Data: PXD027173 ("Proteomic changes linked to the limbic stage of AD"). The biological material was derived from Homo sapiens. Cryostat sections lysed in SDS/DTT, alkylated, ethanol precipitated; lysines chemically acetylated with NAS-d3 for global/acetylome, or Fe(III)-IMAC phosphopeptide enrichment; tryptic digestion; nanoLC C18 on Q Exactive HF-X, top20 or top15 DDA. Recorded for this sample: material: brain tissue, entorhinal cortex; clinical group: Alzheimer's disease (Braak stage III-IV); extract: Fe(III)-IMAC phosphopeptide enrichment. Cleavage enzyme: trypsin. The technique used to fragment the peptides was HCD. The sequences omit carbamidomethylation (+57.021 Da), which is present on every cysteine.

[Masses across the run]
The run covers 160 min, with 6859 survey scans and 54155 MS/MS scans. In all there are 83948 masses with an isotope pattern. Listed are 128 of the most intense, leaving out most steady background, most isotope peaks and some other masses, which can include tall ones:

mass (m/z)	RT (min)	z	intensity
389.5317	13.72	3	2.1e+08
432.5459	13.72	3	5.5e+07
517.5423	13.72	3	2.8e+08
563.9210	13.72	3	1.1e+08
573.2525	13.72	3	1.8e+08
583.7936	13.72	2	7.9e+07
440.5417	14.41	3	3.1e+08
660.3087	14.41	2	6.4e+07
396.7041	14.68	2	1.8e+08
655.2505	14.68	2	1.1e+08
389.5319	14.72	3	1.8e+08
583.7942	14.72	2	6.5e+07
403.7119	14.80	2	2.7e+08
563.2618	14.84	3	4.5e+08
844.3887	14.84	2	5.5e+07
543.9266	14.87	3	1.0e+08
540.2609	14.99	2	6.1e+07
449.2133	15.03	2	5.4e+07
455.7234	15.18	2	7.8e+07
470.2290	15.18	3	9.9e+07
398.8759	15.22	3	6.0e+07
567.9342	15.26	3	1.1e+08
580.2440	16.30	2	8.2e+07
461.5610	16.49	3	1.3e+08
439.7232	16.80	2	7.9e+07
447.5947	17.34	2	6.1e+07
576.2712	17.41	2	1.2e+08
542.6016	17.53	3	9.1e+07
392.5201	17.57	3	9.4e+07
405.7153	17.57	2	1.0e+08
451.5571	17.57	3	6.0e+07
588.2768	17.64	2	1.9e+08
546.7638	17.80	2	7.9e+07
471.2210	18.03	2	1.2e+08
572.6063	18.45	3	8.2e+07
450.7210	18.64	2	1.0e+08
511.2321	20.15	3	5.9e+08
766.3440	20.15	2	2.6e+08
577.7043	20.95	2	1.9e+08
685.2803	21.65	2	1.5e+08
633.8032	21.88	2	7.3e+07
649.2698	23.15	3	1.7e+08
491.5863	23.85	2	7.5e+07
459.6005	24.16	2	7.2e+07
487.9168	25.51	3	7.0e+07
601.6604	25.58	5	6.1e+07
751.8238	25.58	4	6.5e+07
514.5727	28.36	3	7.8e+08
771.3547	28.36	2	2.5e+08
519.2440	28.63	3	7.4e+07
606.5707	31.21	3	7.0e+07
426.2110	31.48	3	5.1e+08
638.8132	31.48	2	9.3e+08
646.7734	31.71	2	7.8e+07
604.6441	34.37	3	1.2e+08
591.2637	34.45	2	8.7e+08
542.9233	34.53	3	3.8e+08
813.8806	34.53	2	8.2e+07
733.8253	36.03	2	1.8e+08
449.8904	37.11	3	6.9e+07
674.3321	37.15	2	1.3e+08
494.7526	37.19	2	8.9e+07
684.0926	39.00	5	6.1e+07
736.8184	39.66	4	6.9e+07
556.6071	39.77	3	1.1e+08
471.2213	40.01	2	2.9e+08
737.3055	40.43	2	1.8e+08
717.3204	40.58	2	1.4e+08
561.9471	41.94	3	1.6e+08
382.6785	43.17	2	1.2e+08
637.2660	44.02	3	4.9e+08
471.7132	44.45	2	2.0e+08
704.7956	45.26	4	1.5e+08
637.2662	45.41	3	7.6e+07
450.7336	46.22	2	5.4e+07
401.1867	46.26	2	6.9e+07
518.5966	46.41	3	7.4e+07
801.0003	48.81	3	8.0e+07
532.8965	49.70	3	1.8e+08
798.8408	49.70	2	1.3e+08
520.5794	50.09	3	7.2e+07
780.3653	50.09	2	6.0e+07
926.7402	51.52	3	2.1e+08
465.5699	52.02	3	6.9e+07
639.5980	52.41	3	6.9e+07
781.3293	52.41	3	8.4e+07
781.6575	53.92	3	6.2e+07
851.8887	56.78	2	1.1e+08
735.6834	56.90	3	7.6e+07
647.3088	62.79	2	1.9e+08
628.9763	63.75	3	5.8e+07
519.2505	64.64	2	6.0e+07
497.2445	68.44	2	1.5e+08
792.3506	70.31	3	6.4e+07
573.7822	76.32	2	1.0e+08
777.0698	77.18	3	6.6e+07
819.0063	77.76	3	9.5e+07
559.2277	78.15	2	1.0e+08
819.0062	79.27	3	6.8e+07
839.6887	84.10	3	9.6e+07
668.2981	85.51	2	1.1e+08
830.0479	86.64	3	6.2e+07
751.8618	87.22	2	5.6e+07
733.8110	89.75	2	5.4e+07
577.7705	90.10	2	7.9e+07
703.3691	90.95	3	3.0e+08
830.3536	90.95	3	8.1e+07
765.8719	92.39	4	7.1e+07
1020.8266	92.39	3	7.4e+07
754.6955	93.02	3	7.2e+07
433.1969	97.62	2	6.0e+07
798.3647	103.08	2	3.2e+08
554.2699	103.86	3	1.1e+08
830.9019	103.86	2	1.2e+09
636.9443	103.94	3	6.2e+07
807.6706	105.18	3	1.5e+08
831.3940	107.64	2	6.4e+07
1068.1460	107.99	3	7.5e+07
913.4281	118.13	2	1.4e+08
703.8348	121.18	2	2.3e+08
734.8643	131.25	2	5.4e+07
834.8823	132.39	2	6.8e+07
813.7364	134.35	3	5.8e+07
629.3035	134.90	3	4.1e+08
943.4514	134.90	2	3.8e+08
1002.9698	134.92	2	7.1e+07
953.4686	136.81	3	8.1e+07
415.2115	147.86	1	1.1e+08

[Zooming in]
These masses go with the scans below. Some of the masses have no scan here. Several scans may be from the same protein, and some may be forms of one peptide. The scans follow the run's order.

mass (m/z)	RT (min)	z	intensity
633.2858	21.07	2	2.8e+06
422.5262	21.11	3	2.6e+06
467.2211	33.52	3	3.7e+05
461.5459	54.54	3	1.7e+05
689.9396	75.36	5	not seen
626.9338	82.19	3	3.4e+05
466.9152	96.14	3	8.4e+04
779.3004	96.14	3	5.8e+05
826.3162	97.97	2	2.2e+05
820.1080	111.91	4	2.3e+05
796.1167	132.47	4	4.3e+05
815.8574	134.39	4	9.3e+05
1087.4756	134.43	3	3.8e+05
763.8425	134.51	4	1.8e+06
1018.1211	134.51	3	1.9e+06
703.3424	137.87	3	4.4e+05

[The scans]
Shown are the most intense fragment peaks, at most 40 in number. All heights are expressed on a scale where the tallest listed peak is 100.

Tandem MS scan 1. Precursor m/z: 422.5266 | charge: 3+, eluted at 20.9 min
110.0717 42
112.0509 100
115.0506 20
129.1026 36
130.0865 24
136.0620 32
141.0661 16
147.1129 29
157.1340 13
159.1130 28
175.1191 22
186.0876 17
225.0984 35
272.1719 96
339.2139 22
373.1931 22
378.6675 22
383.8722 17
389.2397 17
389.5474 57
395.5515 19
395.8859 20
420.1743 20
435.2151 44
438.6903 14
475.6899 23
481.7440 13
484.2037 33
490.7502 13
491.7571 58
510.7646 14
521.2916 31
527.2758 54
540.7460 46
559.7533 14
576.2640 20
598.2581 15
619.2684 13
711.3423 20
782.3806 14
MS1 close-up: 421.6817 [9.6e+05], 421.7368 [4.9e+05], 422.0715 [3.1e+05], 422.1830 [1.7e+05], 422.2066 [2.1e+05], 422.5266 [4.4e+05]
Peptide call: GGALQDRES[Phospho]PR
Probability correct: 99%
Protein: Sorbin and SH3 domain-containing protein 2 (SORBS2, O94875)
Annotation: b(2) (115.0506) | y(1) (175.1191) | b(3) (186.0876) | y(2) (272.1719) | y(6)++ (420.1743) | y(7)-H3PO4++ (435.2151) | y(7)-NH3++ (475.6899) | y(7)++ (484.2037) | y(8)-H3PO4++ (491.7571) | y(9)-H3PO4++ (527.2758) | y(8)++ (540.7460) | y(9)++ (576.2640)

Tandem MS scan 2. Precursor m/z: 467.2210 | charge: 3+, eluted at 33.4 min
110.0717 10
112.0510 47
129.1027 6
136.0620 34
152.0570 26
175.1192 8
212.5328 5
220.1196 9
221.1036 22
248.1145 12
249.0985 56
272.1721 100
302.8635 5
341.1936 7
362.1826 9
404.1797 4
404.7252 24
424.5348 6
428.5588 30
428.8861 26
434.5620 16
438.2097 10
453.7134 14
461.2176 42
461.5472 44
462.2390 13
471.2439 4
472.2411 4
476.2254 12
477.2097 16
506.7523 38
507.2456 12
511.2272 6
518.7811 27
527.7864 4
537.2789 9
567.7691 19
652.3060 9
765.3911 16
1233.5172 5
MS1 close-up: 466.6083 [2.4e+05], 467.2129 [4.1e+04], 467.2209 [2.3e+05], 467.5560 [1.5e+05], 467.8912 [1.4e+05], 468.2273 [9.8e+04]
Peptide call: QHLDVPRDS[Phospho]PR
Probability correct: 99%
Protein: Sorbin and SH3 domain-containing protein 2 (SORBS2, O94875)
Annotation: Imm-H (110.0717) | y(1) (175.1192) | b(2)-H2O (248.1145) | b(2)-NH3 (249.0985) | y(2) (272.1721) | y(3)-H3PO4 (341.1936) | b(3)-NH3 (362.1826) | y(6)++ (404.1797) | y(7)-H3PO4++ (404.7252) | y(10)+++ (424.5348) | parent-H3PO4+++ (434.5620) | y(7)++ (453.7134) | parent-H2O+++ (461.2176) | parent-NH3+++ (461.5472) | y(8)-H3PO4++ (462.2390) | b(8)-H2O++ (472.2411) | b(4)-H2O (476.2254) | b(4)-NH3 (477.2097) | y(8)++ (511.2272) | y(9)-H3PO4++ (518.7811) | y(9)++ (567.7691)

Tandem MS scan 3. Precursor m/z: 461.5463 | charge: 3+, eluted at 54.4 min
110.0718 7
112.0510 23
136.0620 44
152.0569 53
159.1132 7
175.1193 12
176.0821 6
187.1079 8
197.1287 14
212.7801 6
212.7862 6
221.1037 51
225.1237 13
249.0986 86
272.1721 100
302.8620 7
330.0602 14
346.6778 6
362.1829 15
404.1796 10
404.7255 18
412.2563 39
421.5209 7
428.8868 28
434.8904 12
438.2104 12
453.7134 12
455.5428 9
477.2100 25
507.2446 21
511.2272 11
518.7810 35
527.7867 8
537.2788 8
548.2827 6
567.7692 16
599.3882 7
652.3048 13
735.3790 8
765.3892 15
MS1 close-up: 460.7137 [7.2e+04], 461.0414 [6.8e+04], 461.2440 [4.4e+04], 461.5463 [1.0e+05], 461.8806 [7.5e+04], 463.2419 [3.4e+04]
Relative to scan 2, this peptide measures about 17.02 Da lighter. Recurring here: that scan's y(1), y(2), y(6)++, y(7)++, y(8)++ and y(9)++.
Peptide call: [Gln->pyro-Glu]-QHLDVPRDS[Phospho]PR
Probability correct: 99%
Protein: Sorbin and SH3 domain-containing protein 2 (SORBS2, O94875)
Annotation: Imm-H (110.0718) | y(1) (175.1193) | int VP (197.1287) | a(2) (221.1037) | b(2) (249.0986) | y(2) (272.1721) | b(3) (362.1829) | y(6)++ (404.1796) | y(7)-H3PO4++ (404.7255) | parent-H3PO4+++ (428.8868) | y(7)++ (453.7134) | parent-H2O+++ (455.5428) | b(4) (477.2100) | b(9)-H3PO4++ (507.2446) | y(8)++ (511.2272) | y(9)-H3PO4++ (518.7810) | y(9)++ (567.7692)

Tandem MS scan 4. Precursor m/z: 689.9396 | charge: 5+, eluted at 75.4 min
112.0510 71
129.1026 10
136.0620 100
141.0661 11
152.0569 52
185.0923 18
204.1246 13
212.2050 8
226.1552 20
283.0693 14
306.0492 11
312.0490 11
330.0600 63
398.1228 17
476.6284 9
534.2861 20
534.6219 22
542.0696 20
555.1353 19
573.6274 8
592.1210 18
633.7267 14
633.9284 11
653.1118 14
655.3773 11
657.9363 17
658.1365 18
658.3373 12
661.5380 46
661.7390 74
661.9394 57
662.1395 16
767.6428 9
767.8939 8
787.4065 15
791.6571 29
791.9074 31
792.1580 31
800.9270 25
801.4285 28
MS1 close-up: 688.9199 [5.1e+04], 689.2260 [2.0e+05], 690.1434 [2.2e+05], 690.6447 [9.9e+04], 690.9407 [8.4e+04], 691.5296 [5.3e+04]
Peptide call: unassigned

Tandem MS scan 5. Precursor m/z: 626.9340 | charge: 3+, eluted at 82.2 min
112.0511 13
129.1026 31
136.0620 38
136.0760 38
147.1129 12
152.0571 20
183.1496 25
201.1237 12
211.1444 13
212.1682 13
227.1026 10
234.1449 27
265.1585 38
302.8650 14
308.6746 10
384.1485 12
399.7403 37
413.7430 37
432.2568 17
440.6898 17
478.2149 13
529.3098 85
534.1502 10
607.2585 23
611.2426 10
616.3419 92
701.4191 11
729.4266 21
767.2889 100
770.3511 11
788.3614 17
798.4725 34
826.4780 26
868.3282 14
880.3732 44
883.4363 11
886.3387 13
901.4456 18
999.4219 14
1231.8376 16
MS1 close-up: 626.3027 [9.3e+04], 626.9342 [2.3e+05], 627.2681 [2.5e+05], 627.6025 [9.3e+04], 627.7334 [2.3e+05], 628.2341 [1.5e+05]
Peptide call: VKS[Phospho]ESMGSLLCEEDSK
Probability correct: 55%
Other contenders: VKSES[Phospho]MGSLLCEEDSK (confidence 45%)
Too few site-determining ions to place the modification firmly.
Protein: Sorbin and SH3 domain-containing protein 2 (SORBS2, O94875)
Annotation, taking the likeliest candidate: y(1)-H2O (129.1026) | y(1) (147.1129) | b(2)-NH3 (211.1444) | y(2) (234.1449) | y(6)++ (384.1485) | y(7)++ (440.6898) | y(4) (478.2149) | int CEED (534.1502) | y(5) (607.2585) | b(5) (611.2426) | y(6) (767.2889) | b(8)-H3PO4 (788.3614) | b(8)-H2O (868.3282) | y(7) (880.3732) | b(8) (886.3387) | b(9)-H3PO4 (901.4456) | b(9) (999.4219)

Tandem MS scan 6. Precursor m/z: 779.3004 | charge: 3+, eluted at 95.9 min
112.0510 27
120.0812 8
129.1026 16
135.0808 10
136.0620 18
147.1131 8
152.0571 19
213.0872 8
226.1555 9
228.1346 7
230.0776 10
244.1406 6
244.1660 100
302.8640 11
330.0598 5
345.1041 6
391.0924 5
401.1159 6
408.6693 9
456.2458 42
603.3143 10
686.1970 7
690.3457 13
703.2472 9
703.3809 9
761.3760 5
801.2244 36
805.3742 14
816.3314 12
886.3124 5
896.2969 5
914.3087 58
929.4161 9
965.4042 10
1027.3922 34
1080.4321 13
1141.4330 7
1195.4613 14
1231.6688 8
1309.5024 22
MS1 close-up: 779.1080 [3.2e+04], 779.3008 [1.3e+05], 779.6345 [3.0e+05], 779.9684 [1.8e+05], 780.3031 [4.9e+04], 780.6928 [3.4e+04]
Peptide call: SRS[Phospho]CDDLLNDDCDSFPDPK
Probability correct: 95%
Protein: Sorbin and SH3 domain-containing protein 2 (SORBS2, O94875)
Annotation: Imm-F (120.0812) | y(1)-H2O (129.1026) | y(1) (147.1131) | int PD (213.0872) | y(2)-H2O (226.1555) | int LN (228.1346) | int ND (230.0776) | b(2) (244.1406) | y(2) (244.1660) | int NDD (345.1041) | int CDD (391.0924) | b(6)++ (401.1159) | b(7)-H3PO4++ (408.6693) | y(4) (456.2458) | y(5) (603.3143) | b(5) (686.1970) | y(6) (690.3457) | b(6)-H3PO4 (703.2472) | b(6) (801.2244) | y(7) (805.3742) | b(7)-H3PO4 (816.3314) | a(7) (886.3124) | b(7)-H2O (896.2969) | b(7) (914.3087) | b(8)-H3PO4 (929.4161) | y(8) (965.4042) | b(8) (1027.3922) | y(9) (1080.4321) | b(9) (1141.4330) | y(10) (1195.4613) | y(11) (1309.5024)

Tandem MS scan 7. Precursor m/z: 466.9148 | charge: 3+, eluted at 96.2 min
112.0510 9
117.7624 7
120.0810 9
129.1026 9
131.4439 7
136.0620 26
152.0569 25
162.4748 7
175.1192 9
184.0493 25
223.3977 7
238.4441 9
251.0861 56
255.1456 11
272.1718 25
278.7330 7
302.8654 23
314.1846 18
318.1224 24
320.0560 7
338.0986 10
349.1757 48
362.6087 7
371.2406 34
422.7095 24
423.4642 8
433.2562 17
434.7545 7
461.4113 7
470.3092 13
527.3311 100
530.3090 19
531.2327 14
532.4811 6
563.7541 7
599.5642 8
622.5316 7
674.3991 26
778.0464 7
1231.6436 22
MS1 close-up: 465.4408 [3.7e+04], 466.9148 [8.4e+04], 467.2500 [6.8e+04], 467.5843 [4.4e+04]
Peptide call: VLHT[Phospho]PPFGVVPR
Probability correct: 99%
Protein: Isoform 3 of BCL11 transcription factor A (BCL11A, Q9H165-3)
Annotation: Imm-F (120.0810) | y(1) (175.1192) | y(2)-NH3 (255.1456) | y(2) (272.1718) | b(6)-H3PO4++ (314.1846) | y(3) (371.2406) | b(4)-H3PO4 (433.2562) | y(8)++ (434.7545) | y(4) (470.3092) | y(5) (527.3311) | b(5)-H3PO4 (530.3090) | b(4) (531.2327) | y(6) (674.3991)

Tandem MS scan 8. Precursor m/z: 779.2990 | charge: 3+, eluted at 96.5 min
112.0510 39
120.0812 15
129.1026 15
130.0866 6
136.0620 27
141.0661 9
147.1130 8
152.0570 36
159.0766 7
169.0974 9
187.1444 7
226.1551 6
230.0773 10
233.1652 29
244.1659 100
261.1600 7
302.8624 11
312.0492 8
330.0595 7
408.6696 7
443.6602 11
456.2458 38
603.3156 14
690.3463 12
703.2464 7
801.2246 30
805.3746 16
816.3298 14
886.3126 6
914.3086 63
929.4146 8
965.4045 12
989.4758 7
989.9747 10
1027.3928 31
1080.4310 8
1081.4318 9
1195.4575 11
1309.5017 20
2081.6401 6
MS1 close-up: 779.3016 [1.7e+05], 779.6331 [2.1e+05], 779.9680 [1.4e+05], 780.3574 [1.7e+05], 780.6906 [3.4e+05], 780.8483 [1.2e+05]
The same precursor as scan 6. Shared peaks include that scan's y(4), y(5), y(6), y(7), y(8), y(9), y(10) and y(11).
Peptide call: SRS[Phospho]CDDLLNDDCDSFPDPK
Probability correct: 70%
Other contenders: S[Phospho]RSCDDLLNDDCDSFPDPK (confidence 30%)
Too few site-determining ions to place the modification firmly.
Protein: Sorbin and SH3 domain-containing protein 2 (SORBS2, O94875)
Annotation, taking the likeliest candidate: Imm-F (120.0812) | y(1)-H2O (129.1026) | y(1)-NH3 (130.0866) | y(1) (147.1130) | y(2)-H2O (226.1551) | int ND (230.0773) | y(2) (244.1659) | b(7)-H3PO4++ (408.6696) | y(4) (456.2458) | y(5) (603.3156) | y(6) (690.3463) | b(6)-H3PO4 (703.2464) | b(6) (801.2246) | y(7) (805.3746) | b(7)-H3PO4 (816.3298) | a(7) (886.3126) | b(7) (914.3086) | b(8)-H3PO4 (929.4146) | y(8) (965.4045) | b(8) (1027.3928) | y(9) (1080.4310) | y(9) isotope (1081.4318) | y(10) (1195.4575) | y(11) (1309.5017)

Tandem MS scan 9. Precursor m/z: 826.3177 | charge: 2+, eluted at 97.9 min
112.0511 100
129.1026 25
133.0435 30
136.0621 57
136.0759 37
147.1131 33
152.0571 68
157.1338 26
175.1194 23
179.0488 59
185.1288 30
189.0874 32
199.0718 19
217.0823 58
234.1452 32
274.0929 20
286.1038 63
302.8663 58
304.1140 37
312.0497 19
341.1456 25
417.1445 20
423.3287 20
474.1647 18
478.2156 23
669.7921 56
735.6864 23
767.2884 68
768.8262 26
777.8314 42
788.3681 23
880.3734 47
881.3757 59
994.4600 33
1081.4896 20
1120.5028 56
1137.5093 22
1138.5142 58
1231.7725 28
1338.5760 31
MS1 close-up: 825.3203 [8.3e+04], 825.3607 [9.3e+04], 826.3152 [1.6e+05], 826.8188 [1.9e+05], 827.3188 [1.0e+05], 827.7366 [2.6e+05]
Peptide call: SES[Phospho]MGSLLCEEDSK
Probability correct: 85%
Other contenders: S[Phospho]ESMGSLLCEEDSK (confidence 10%); SESMGS[Phospho]LLCEEDSK (confidence 5%)
Too few site-determining ions to place the modification firmly.
Protein: Sorbin and SH3 domain-containing protein 2 (SORBS2, O94875)
Annotation, taking the likeliest candidate: y(1)-H2O (129.1026) | Imm-C(cam) (133.0435) | y(1) (147.1131) | a(2) (189.0874) | b(2)-H2O (199.0718) | b(2) (217.0823) | y(2) (234.1452) | b(3)-H3PO4 (286.1038) | b(4)-H3PO4 (417.1445) | b(5)-H3PO4 (474.1647) | y(4) (478.2156) | y(6) (767.2884) | y(7) (880.3734) | y(10) (1137.5093)

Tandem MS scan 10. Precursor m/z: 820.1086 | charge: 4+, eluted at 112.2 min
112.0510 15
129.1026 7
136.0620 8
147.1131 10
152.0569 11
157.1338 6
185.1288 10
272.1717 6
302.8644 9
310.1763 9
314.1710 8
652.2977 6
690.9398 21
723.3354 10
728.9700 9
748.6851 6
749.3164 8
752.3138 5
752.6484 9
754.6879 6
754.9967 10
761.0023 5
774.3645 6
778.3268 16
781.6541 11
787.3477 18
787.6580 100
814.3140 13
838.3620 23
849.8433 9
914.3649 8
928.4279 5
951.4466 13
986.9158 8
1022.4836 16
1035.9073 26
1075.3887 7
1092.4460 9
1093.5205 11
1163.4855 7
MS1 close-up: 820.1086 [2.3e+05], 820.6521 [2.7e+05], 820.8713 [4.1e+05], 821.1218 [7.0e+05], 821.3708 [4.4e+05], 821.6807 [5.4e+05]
Peptide call: KKS[Phospho]EPSS[Phospho]PDHGSSTIEQDLAALDAEM[Oxidation]TQK with an M+1 precursor
Probability correct: 15%
Other contenders: KKSEPS[Phospho]S[Phospho]PDHGSSTIEQDLAALDAEM[Oxidation]TQK with an M+1 precursor (confidence 15%); KKSEPSS[Phospho]PDHGSS[Phospho]TIEQDLAALDAEM[Oxidation]TQK with an M+1 precursor (confidence 15%); KKSEPSS[Phospho]PDHGS[Phospho]STIEQDLAALDAEM[Oxidation]TQK with an M+1 precursor (confidence 10%)
Too few site-determining ions to place the modification firmly.
Protein: 1-phosphatidylinositol 4,5-bisphosphate phosphodiesterase beta-1 (PLCB1, Q9NQ66), if the peptide is right
Annotation, taking the likeliest candidate: b(2)++ (129.1026) | y(1) (147.1131) | y(5) (652.2977) | b(18)+++ (690.9398) | y(6) (723.3354) | b(20)+++ (752.3138) | b(20)+++ isotope (752.6484) | y(7)-CH4SO (774.3645) | y(7) (838.3620) | b(15)++ (849.8433) | b(16)++ (914.3649) | y(8) (951.4466) | b(18)-H3PO4++ (986.9158) | y(9) (1022.4836) | b(18)++ (1035.9073) | b(19)++ (1092.4460) | y(10) (1093.5205) | b(21)++ (1163.4855)

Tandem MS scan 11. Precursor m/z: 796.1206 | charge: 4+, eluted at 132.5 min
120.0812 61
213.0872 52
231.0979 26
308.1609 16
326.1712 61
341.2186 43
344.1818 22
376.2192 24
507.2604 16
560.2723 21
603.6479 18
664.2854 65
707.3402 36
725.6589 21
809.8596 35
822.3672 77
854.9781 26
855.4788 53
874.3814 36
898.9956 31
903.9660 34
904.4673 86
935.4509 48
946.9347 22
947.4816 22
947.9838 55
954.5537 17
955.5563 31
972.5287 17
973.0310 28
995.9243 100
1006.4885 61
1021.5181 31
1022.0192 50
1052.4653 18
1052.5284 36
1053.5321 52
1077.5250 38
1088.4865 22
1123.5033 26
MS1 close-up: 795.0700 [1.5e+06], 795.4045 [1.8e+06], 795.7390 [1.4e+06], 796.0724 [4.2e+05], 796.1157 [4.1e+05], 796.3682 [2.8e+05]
Peptide call: KKSEPSS[Phospho]PDHGSSTIEQDLAALDAEMTQK with an M+1 precursor
Probability correct: 45%
Other contenders: KKSEPS[Phospho]SPDHGSSTIEQDLAALDAEMTQK with an M+1 precursor (confidence 15%); KKS[Phospho]EPSSPDHGSSTIEQDLAALDAEMTQK with an M+1 precursor (confidence 15%); KKSEPSSPDHGSS[Phospho]TIEQDLAALDAEMTQK with an M+1 precursor (confidence 10%)
Too few site-determining ions to place the modification firmly.
Protein: 1-phosphatidylinositol 4,5-bisphosphate phosphodiesterase beta-1 (PLCB1, Q9NQ66), if the peptide is right
Annotation, taking the likeliest candidate: int PD (213.0872) | int TIE-H2O (326.1712) | int TIE (344.1818) | y(3) (376.2192) | y(4) (507.2604) | b(18)+++ (664.2854) | y(6) (707.3402) | b(20)+++ (725.6589) | b(15)++ (809.8596) | y(7) (822.3672) | b(16)++ (874.3814) | y(8) (935.4509) | b(18)-H3PO4++ (946.9347) | b(18)++ (995.9243) | y(9) (1006.4885) | b(19)++ (1052.4653) | y(10) (1077.5250) | b(21)++ (1123.5033)

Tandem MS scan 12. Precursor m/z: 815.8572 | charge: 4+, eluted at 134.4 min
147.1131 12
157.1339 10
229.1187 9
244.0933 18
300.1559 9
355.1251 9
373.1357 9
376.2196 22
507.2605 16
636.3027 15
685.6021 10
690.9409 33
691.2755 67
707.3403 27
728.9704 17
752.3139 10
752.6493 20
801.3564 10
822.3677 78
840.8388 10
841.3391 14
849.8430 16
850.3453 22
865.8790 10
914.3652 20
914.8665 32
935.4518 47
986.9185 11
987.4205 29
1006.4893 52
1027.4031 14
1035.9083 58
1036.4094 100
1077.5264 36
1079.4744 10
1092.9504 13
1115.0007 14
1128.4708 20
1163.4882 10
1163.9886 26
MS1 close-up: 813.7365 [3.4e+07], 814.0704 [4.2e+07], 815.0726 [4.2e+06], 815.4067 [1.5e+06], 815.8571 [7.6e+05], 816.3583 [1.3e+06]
Peptide call: KKSEPS[Phospho]S[Phospho]PDHGSSTIEQDLAALDAEMTQK
Probability correct: 20%
Other contenders: KKSEPSS[Phospho]PDHGSS[Phospho]TIEQDLAALDAEMTQK (confidence 15%); KKS[Phospho]EPSS[Phospho]PDHGSSTIEQDLAALDAEMTQK (confidence 10%); KKSEPSS[Phospho]PDHGS[Phospho]STIEQDLAALDAEMTQK (confidence 10%)
Too few site-determining ions to place the modification firmly.
Protein: 1-phosphatidylinositol 4,5-bisphosphate phosphodiesterase beta-1 (PLCB1, Q9NQ66), if the peptide is right
Annotation, taking the likeliest candidate: y(1) (147.1131) | int DL (229.1187) | int QD (244.0933) | int DLA (300.1559) | int EQD-H2O (355.1251) | int EQD (373.1357) | y(3) (376.2196) | y(4) (507.2605) | y(5) (636.3027) | b(18)+++ (690.9409) | b(18)+++ isotope (691.2755) | y(6) (707.3403) | b(20)+++ (752.3139) | b(20)+++ isotope (752.6493) | y(7) (822.3677) | b(15)-H2O++ (840.8388) | b(15)-H2O++ isotope (841.3391) | b(15)++ (849.8430) | b(15)++ isotope (850.3453) | b(16)++ (914.3652) | b(16)++ isotope (914.8665) | y(8) (935.4518) | b(18)-H3PO4++ (986.9185) | y(9) (1006.4893) | b(18)-NH3++ (1027.4031) | b(18)++ (1035.9083) | b(18)++ isotope (1036.4094) | y(10) (1077.5264) | b(21)++ (1163.4882) | b(21)++ isotope (1163.9886)

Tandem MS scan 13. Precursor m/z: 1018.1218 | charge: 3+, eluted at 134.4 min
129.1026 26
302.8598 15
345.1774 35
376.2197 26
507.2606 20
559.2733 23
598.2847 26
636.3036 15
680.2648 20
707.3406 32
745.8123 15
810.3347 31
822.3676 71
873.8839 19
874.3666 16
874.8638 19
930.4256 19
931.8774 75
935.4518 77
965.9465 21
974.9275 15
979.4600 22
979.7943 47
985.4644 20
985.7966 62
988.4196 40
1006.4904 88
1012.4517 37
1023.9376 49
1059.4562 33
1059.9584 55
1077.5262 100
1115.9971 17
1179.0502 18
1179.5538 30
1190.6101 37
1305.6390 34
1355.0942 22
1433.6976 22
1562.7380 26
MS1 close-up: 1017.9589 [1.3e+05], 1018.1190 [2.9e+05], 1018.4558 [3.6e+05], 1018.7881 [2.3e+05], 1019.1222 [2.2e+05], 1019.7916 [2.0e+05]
Peptide call: KSEPSS[Phospho]PDHGSSTIEQDLAALDAEMTQK
Probability correct: 70%
Other contenders: KSEPS[Phospho]SPDHGSSTIEQDLAALDAEMTQK (confidence 20%)
Too few site-determining ions to place the modification firmly.
Protein: 1-phosphatidylinositol 4,5-bisphosphate phosphodiesterase beta-1 (PLCB1, Q9NQ66)
Annotation, taking the likeliest candidate: y(1)-H2O (129.1026) | b(3) (345.1774) | y(3) (376.2197) | y(4) (507.2606) | b(6)-H3PO4 (598.2847) | y(5) (636.3036) | b(13)-H2O++ (680.2648) | y(6) (707.3406) | b(14)++ (745.8123) | b(15)++ (810.3347) | y(7) (822.3676) | b(16)++ (874.3666) | b(16)++ isotope (874.8638) | b(17)++ (931.8774) | y(8) (935.4518) | parent-H3PO4+++ (985.4644) | parent-H3PO4+++ isotope (985.7966) | b(18)++ (988.4196) | y(9) (1006.4904) | parent-NH3+++ (1012.4517) | b(19)++ (1023.9376) | b(20)++ (1059.4562) | b(20)++ isotope (1059.9584) | y(10) (1077.5262) | b(21)++ (1115.9971) | y(22)++ (1179.0502) | y(22)++ isotope (1179.5538) | y(11) (1190.6101) | y(12) (1305.6390) | y(13) (1433.6976) | y(14) (1562.7380)

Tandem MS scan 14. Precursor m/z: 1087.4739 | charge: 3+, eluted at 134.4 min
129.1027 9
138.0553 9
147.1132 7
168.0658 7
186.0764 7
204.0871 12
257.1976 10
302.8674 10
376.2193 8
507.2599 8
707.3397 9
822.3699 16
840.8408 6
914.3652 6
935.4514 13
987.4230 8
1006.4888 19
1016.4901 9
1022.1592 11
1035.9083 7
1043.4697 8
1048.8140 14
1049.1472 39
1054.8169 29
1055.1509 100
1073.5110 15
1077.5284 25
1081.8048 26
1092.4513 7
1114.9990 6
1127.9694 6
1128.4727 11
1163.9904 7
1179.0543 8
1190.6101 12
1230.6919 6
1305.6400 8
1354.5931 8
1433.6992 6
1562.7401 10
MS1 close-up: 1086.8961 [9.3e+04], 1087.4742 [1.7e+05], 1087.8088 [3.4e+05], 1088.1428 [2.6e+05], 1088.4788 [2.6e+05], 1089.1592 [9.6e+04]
Peptide call: KKS[Phospho]EPSS[Phospho]PDHGSSTIEQDLAALDAEMTQK
Probability correct: 60%
Other contenders: KKSEPS[Phospho]S[Phospho]PDHGSSTIEQDLAALDAEMTQK (confidence 15%); KKS[Phospho]EPS[Phospho]SPDHGSSTIEQDLAALDAEMTQK (confidence 10%)
Too few site-determining ions to place the modification firmly.
Protein: 1-phosphatidylinositol 4,5-bisphosphate phosphodiesterase beta-1 (PLCB1, Q9NQ66)
Annotation, taking the likeliest candidate: b(2)++ (129.1027) | y(1) (147.1132) | b(3)-NH3++ (204.0871) | b(2) (257.1976) | y(3) (376.2193) | y(4) (507.2599) | y(6) (707.3397) | y(7) (822.3699) | b(15)-H2O++ (840.8408) | b(16)++ (914.3652) | y(8) (935.4514) | y(9) (1006.4888) | b(18)++ (1035.9083) | b(19)-H3PO4++ (1043.4697) | parent-H3PO4+++ (1054.8169) | parent-H3PO4+++ isotope (1055.1509) | y(10) (1077.5284) | parent-NH3+++ (1081.8048) | b(19)++ (1092.4513) | b(20)++ (1127.9694) | b(20)++ isotope (1128.4727) | y(22)++ (1179.0543) | y(11) (1190.6101) | y(12) (1305.6400) | y(25)++ (1354.5931) | y(13) (1433.6992) | y(14) (1562.7401)

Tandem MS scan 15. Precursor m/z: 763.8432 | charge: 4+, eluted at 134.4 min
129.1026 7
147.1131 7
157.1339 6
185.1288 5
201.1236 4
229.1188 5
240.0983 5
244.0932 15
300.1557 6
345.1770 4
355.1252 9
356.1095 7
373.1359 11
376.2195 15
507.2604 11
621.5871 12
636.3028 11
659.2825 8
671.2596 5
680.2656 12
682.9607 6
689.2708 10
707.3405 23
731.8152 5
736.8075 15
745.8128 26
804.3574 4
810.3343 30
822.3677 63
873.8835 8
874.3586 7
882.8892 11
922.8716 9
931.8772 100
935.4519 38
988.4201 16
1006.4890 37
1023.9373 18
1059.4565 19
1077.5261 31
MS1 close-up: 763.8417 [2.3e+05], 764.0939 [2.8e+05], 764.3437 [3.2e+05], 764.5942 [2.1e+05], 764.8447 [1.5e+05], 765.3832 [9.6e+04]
Peptide call: KSEPSS[Phospho]PDHGSSTIEQDLAALDAEMTQK
Probability correct: 55%
Other contenders: KSEPS[Phospho]SPDHGSSTIEQDLAALDAEMTQK (confidence 25%); KSEPSSPDHGS[Phospho]STIEQDLAALDAEMTQK (confidence 10%); KSEPSSPDHGSS[Phospho]TIEQDLAALDAEMTQK (confidence 5%)
Too few site-determining ions to place the modification firmly.
Protein: 1-phosphatidylinositol 4,5-bisphosphate phosphodiesterase beta-1 (PLCB1, Q9NQ66)
Annotation, taking the likeliest candidate: y(1)-H2O (129.1026) | y(1) (147.1131) | int LA-CO (157.1339) | int LA (185.1288) | int DL-CO (201.1236) | int DL (229.1188) | int QD (244.0932) | int DLA (300.1557) | b(3) (345.1770) | int EQD-H2O (355.1252) | int EQD (373.1359) | y(3) (376.2195) | y(4) (507.2604) | b(17)+++ (621.5871) | y(5) (636.3028) | b(18)+++ (659.2825) | b(13)-H2O++ (680.2656) | b(19)+++ (682.9607) | b(13)++ (689.2708) | y(6) (707.3405) | y(27)++++ (731.8152) | b(14)-H2O++ (736.8075) | b(14)++ (745.8128) | y(7)-H2O (804.3574) | b(15)++ (810.3343) | y(7) (822.3677) | b(16)++ (874.3586) | b(17)-H3PO4++ (882.8892) | b(17)-H2O++ (922.8716) | b(17)++ (931.8772) | y(8) (935.4519) | b(18)++ (988.4201) | y(9) (1006.4890) | b(19)++ (1023.9373) | b(20)++ (1059.4565) | y(10) (1077.5261)

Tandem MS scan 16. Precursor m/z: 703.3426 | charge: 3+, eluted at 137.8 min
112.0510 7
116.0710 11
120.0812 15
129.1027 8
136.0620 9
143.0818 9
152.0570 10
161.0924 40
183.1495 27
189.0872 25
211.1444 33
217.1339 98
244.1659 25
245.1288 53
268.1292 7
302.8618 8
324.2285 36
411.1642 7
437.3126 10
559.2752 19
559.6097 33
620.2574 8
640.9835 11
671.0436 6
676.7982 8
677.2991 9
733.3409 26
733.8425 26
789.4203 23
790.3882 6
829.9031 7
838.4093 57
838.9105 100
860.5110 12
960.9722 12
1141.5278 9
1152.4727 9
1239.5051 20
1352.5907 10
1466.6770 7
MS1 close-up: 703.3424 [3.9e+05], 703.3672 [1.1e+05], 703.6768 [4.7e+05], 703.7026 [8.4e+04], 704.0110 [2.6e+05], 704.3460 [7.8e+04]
Peptide call: TSPFPILLSFENHVDS[Phospho]PK
Probability correct: 90%
Protein: 1-phosphatidylinositol 4,5-bisphosphate phosphodiesterase beta-1 (PLCB1, Q9NQ66)
Annotation: Imm-F (120.0812) | y(1)-H2O (129.1027) | a(2) (161.0924) | b(2) (189.0872) | y(2) (244.1659) | b(3)-H2O (268.1292) | int PIL (324.2285) | y(3) (411.1642) | int PILL (437.3126) | y(10)++ (620.2574) | y(11)++ (676.7982) | y(11)++ isotope (677.2991) | y(12)++ (733.3409) | y(12)++ isotope (733.8425) | y(14)-H3PO4++ (789.4203) | y(14)-NH3++ (829.9031) | y(14)++ (838.4093) | y(14)++ isotope (838.9105) | y(10)-H3PO4 (1141.5278) | y(9) (1152.4727) | y(10) (1239.5051) | y(11) (1352.5907)

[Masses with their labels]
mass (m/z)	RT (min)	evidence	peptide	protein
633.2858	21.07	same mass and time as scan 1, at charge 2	GGALQDRES[Phospho]PR	SORBS2
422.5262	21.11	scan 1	GGALQDRES[Phospho]PR	SORBS2
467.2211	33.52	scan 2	QHLDVPRDS[Phospho]PR	SORBS2
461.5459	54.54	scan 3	[Gln->pyro-Glu]-QHLDVPRDS[Phospho]PR	SORBS2
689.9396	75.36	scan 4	unlabelled	-
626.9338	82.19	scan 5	VKS[Phospho]ESMGSLLCEEDSK (site uncertain)	SORBS2
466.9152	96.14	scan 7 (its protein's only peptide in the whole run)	VLHT[Phospho]PPFGVVPR	BCL11A (rests on one peptide)
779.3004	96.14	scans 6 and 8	SRS[Phospho]CDDLLNDDCDSFPDPK	SORBS2
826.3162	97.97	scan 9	SES[Phospho]MGSLLCEEDSK (site uncertain)	SORBS2
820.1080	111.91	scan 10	KKS[Phospho]EPSS[Phospho]PDHGSSTIEQDLAALDAEM[Oxidation]TQK with an M+1 precursor (only a guess)	PLCB1, if the peptide is right
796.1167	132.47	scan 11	KKSEPSS[Phospho]PDHGSSTIEQDLAALDAEMTQK with an M+1 precursor (only a guess)	PLCB1, if the peptide is right
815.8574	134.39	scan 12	KKSEPS[Phospho]S[Phospho]PDHGSSTIEQDLAALDAEMTQK (only a guess)	PLCB1, if the peptide is right
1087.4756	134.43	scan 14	KKS[Phospho]EPSS[Phospho]PDHGSSTIEQDLAALDAEMTQK (site uncertain)	PLCB1
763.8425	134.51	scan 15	KSEPSS[Phospho]PDHGSSTIEQDLAALDAEMTQK (site uncertain)	PLCB1
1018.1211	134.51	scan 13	KSEPSS[Phospho]PDHGSSTIEQDLAALDAEMTQK (site uncertain)	PLCB1
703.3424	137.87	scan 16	TSPFPILLSFENHVDS[Phospho]PK	PLCB1

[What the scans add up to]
- Scans 1, 2, 3, 5, 6, 8 and 9: 5 peptides of Sorbin and SH3 domain-containing protein 2 (SORBS2, O94875). These scans cover residues 340-350, 381-415 and 830-840 of its 1100 residues.
- Scans 13, 14, 15 and 16: 3 peptides of 1-phosphatidylinositol 4,5-bisphosphate phosphodiesterase beta-1 (PLCB1, Q9NQ66). These scans cover residues 402-419 and 976-1004 of its 1216 residues. Scans 10, 11 and 12 may belong here too.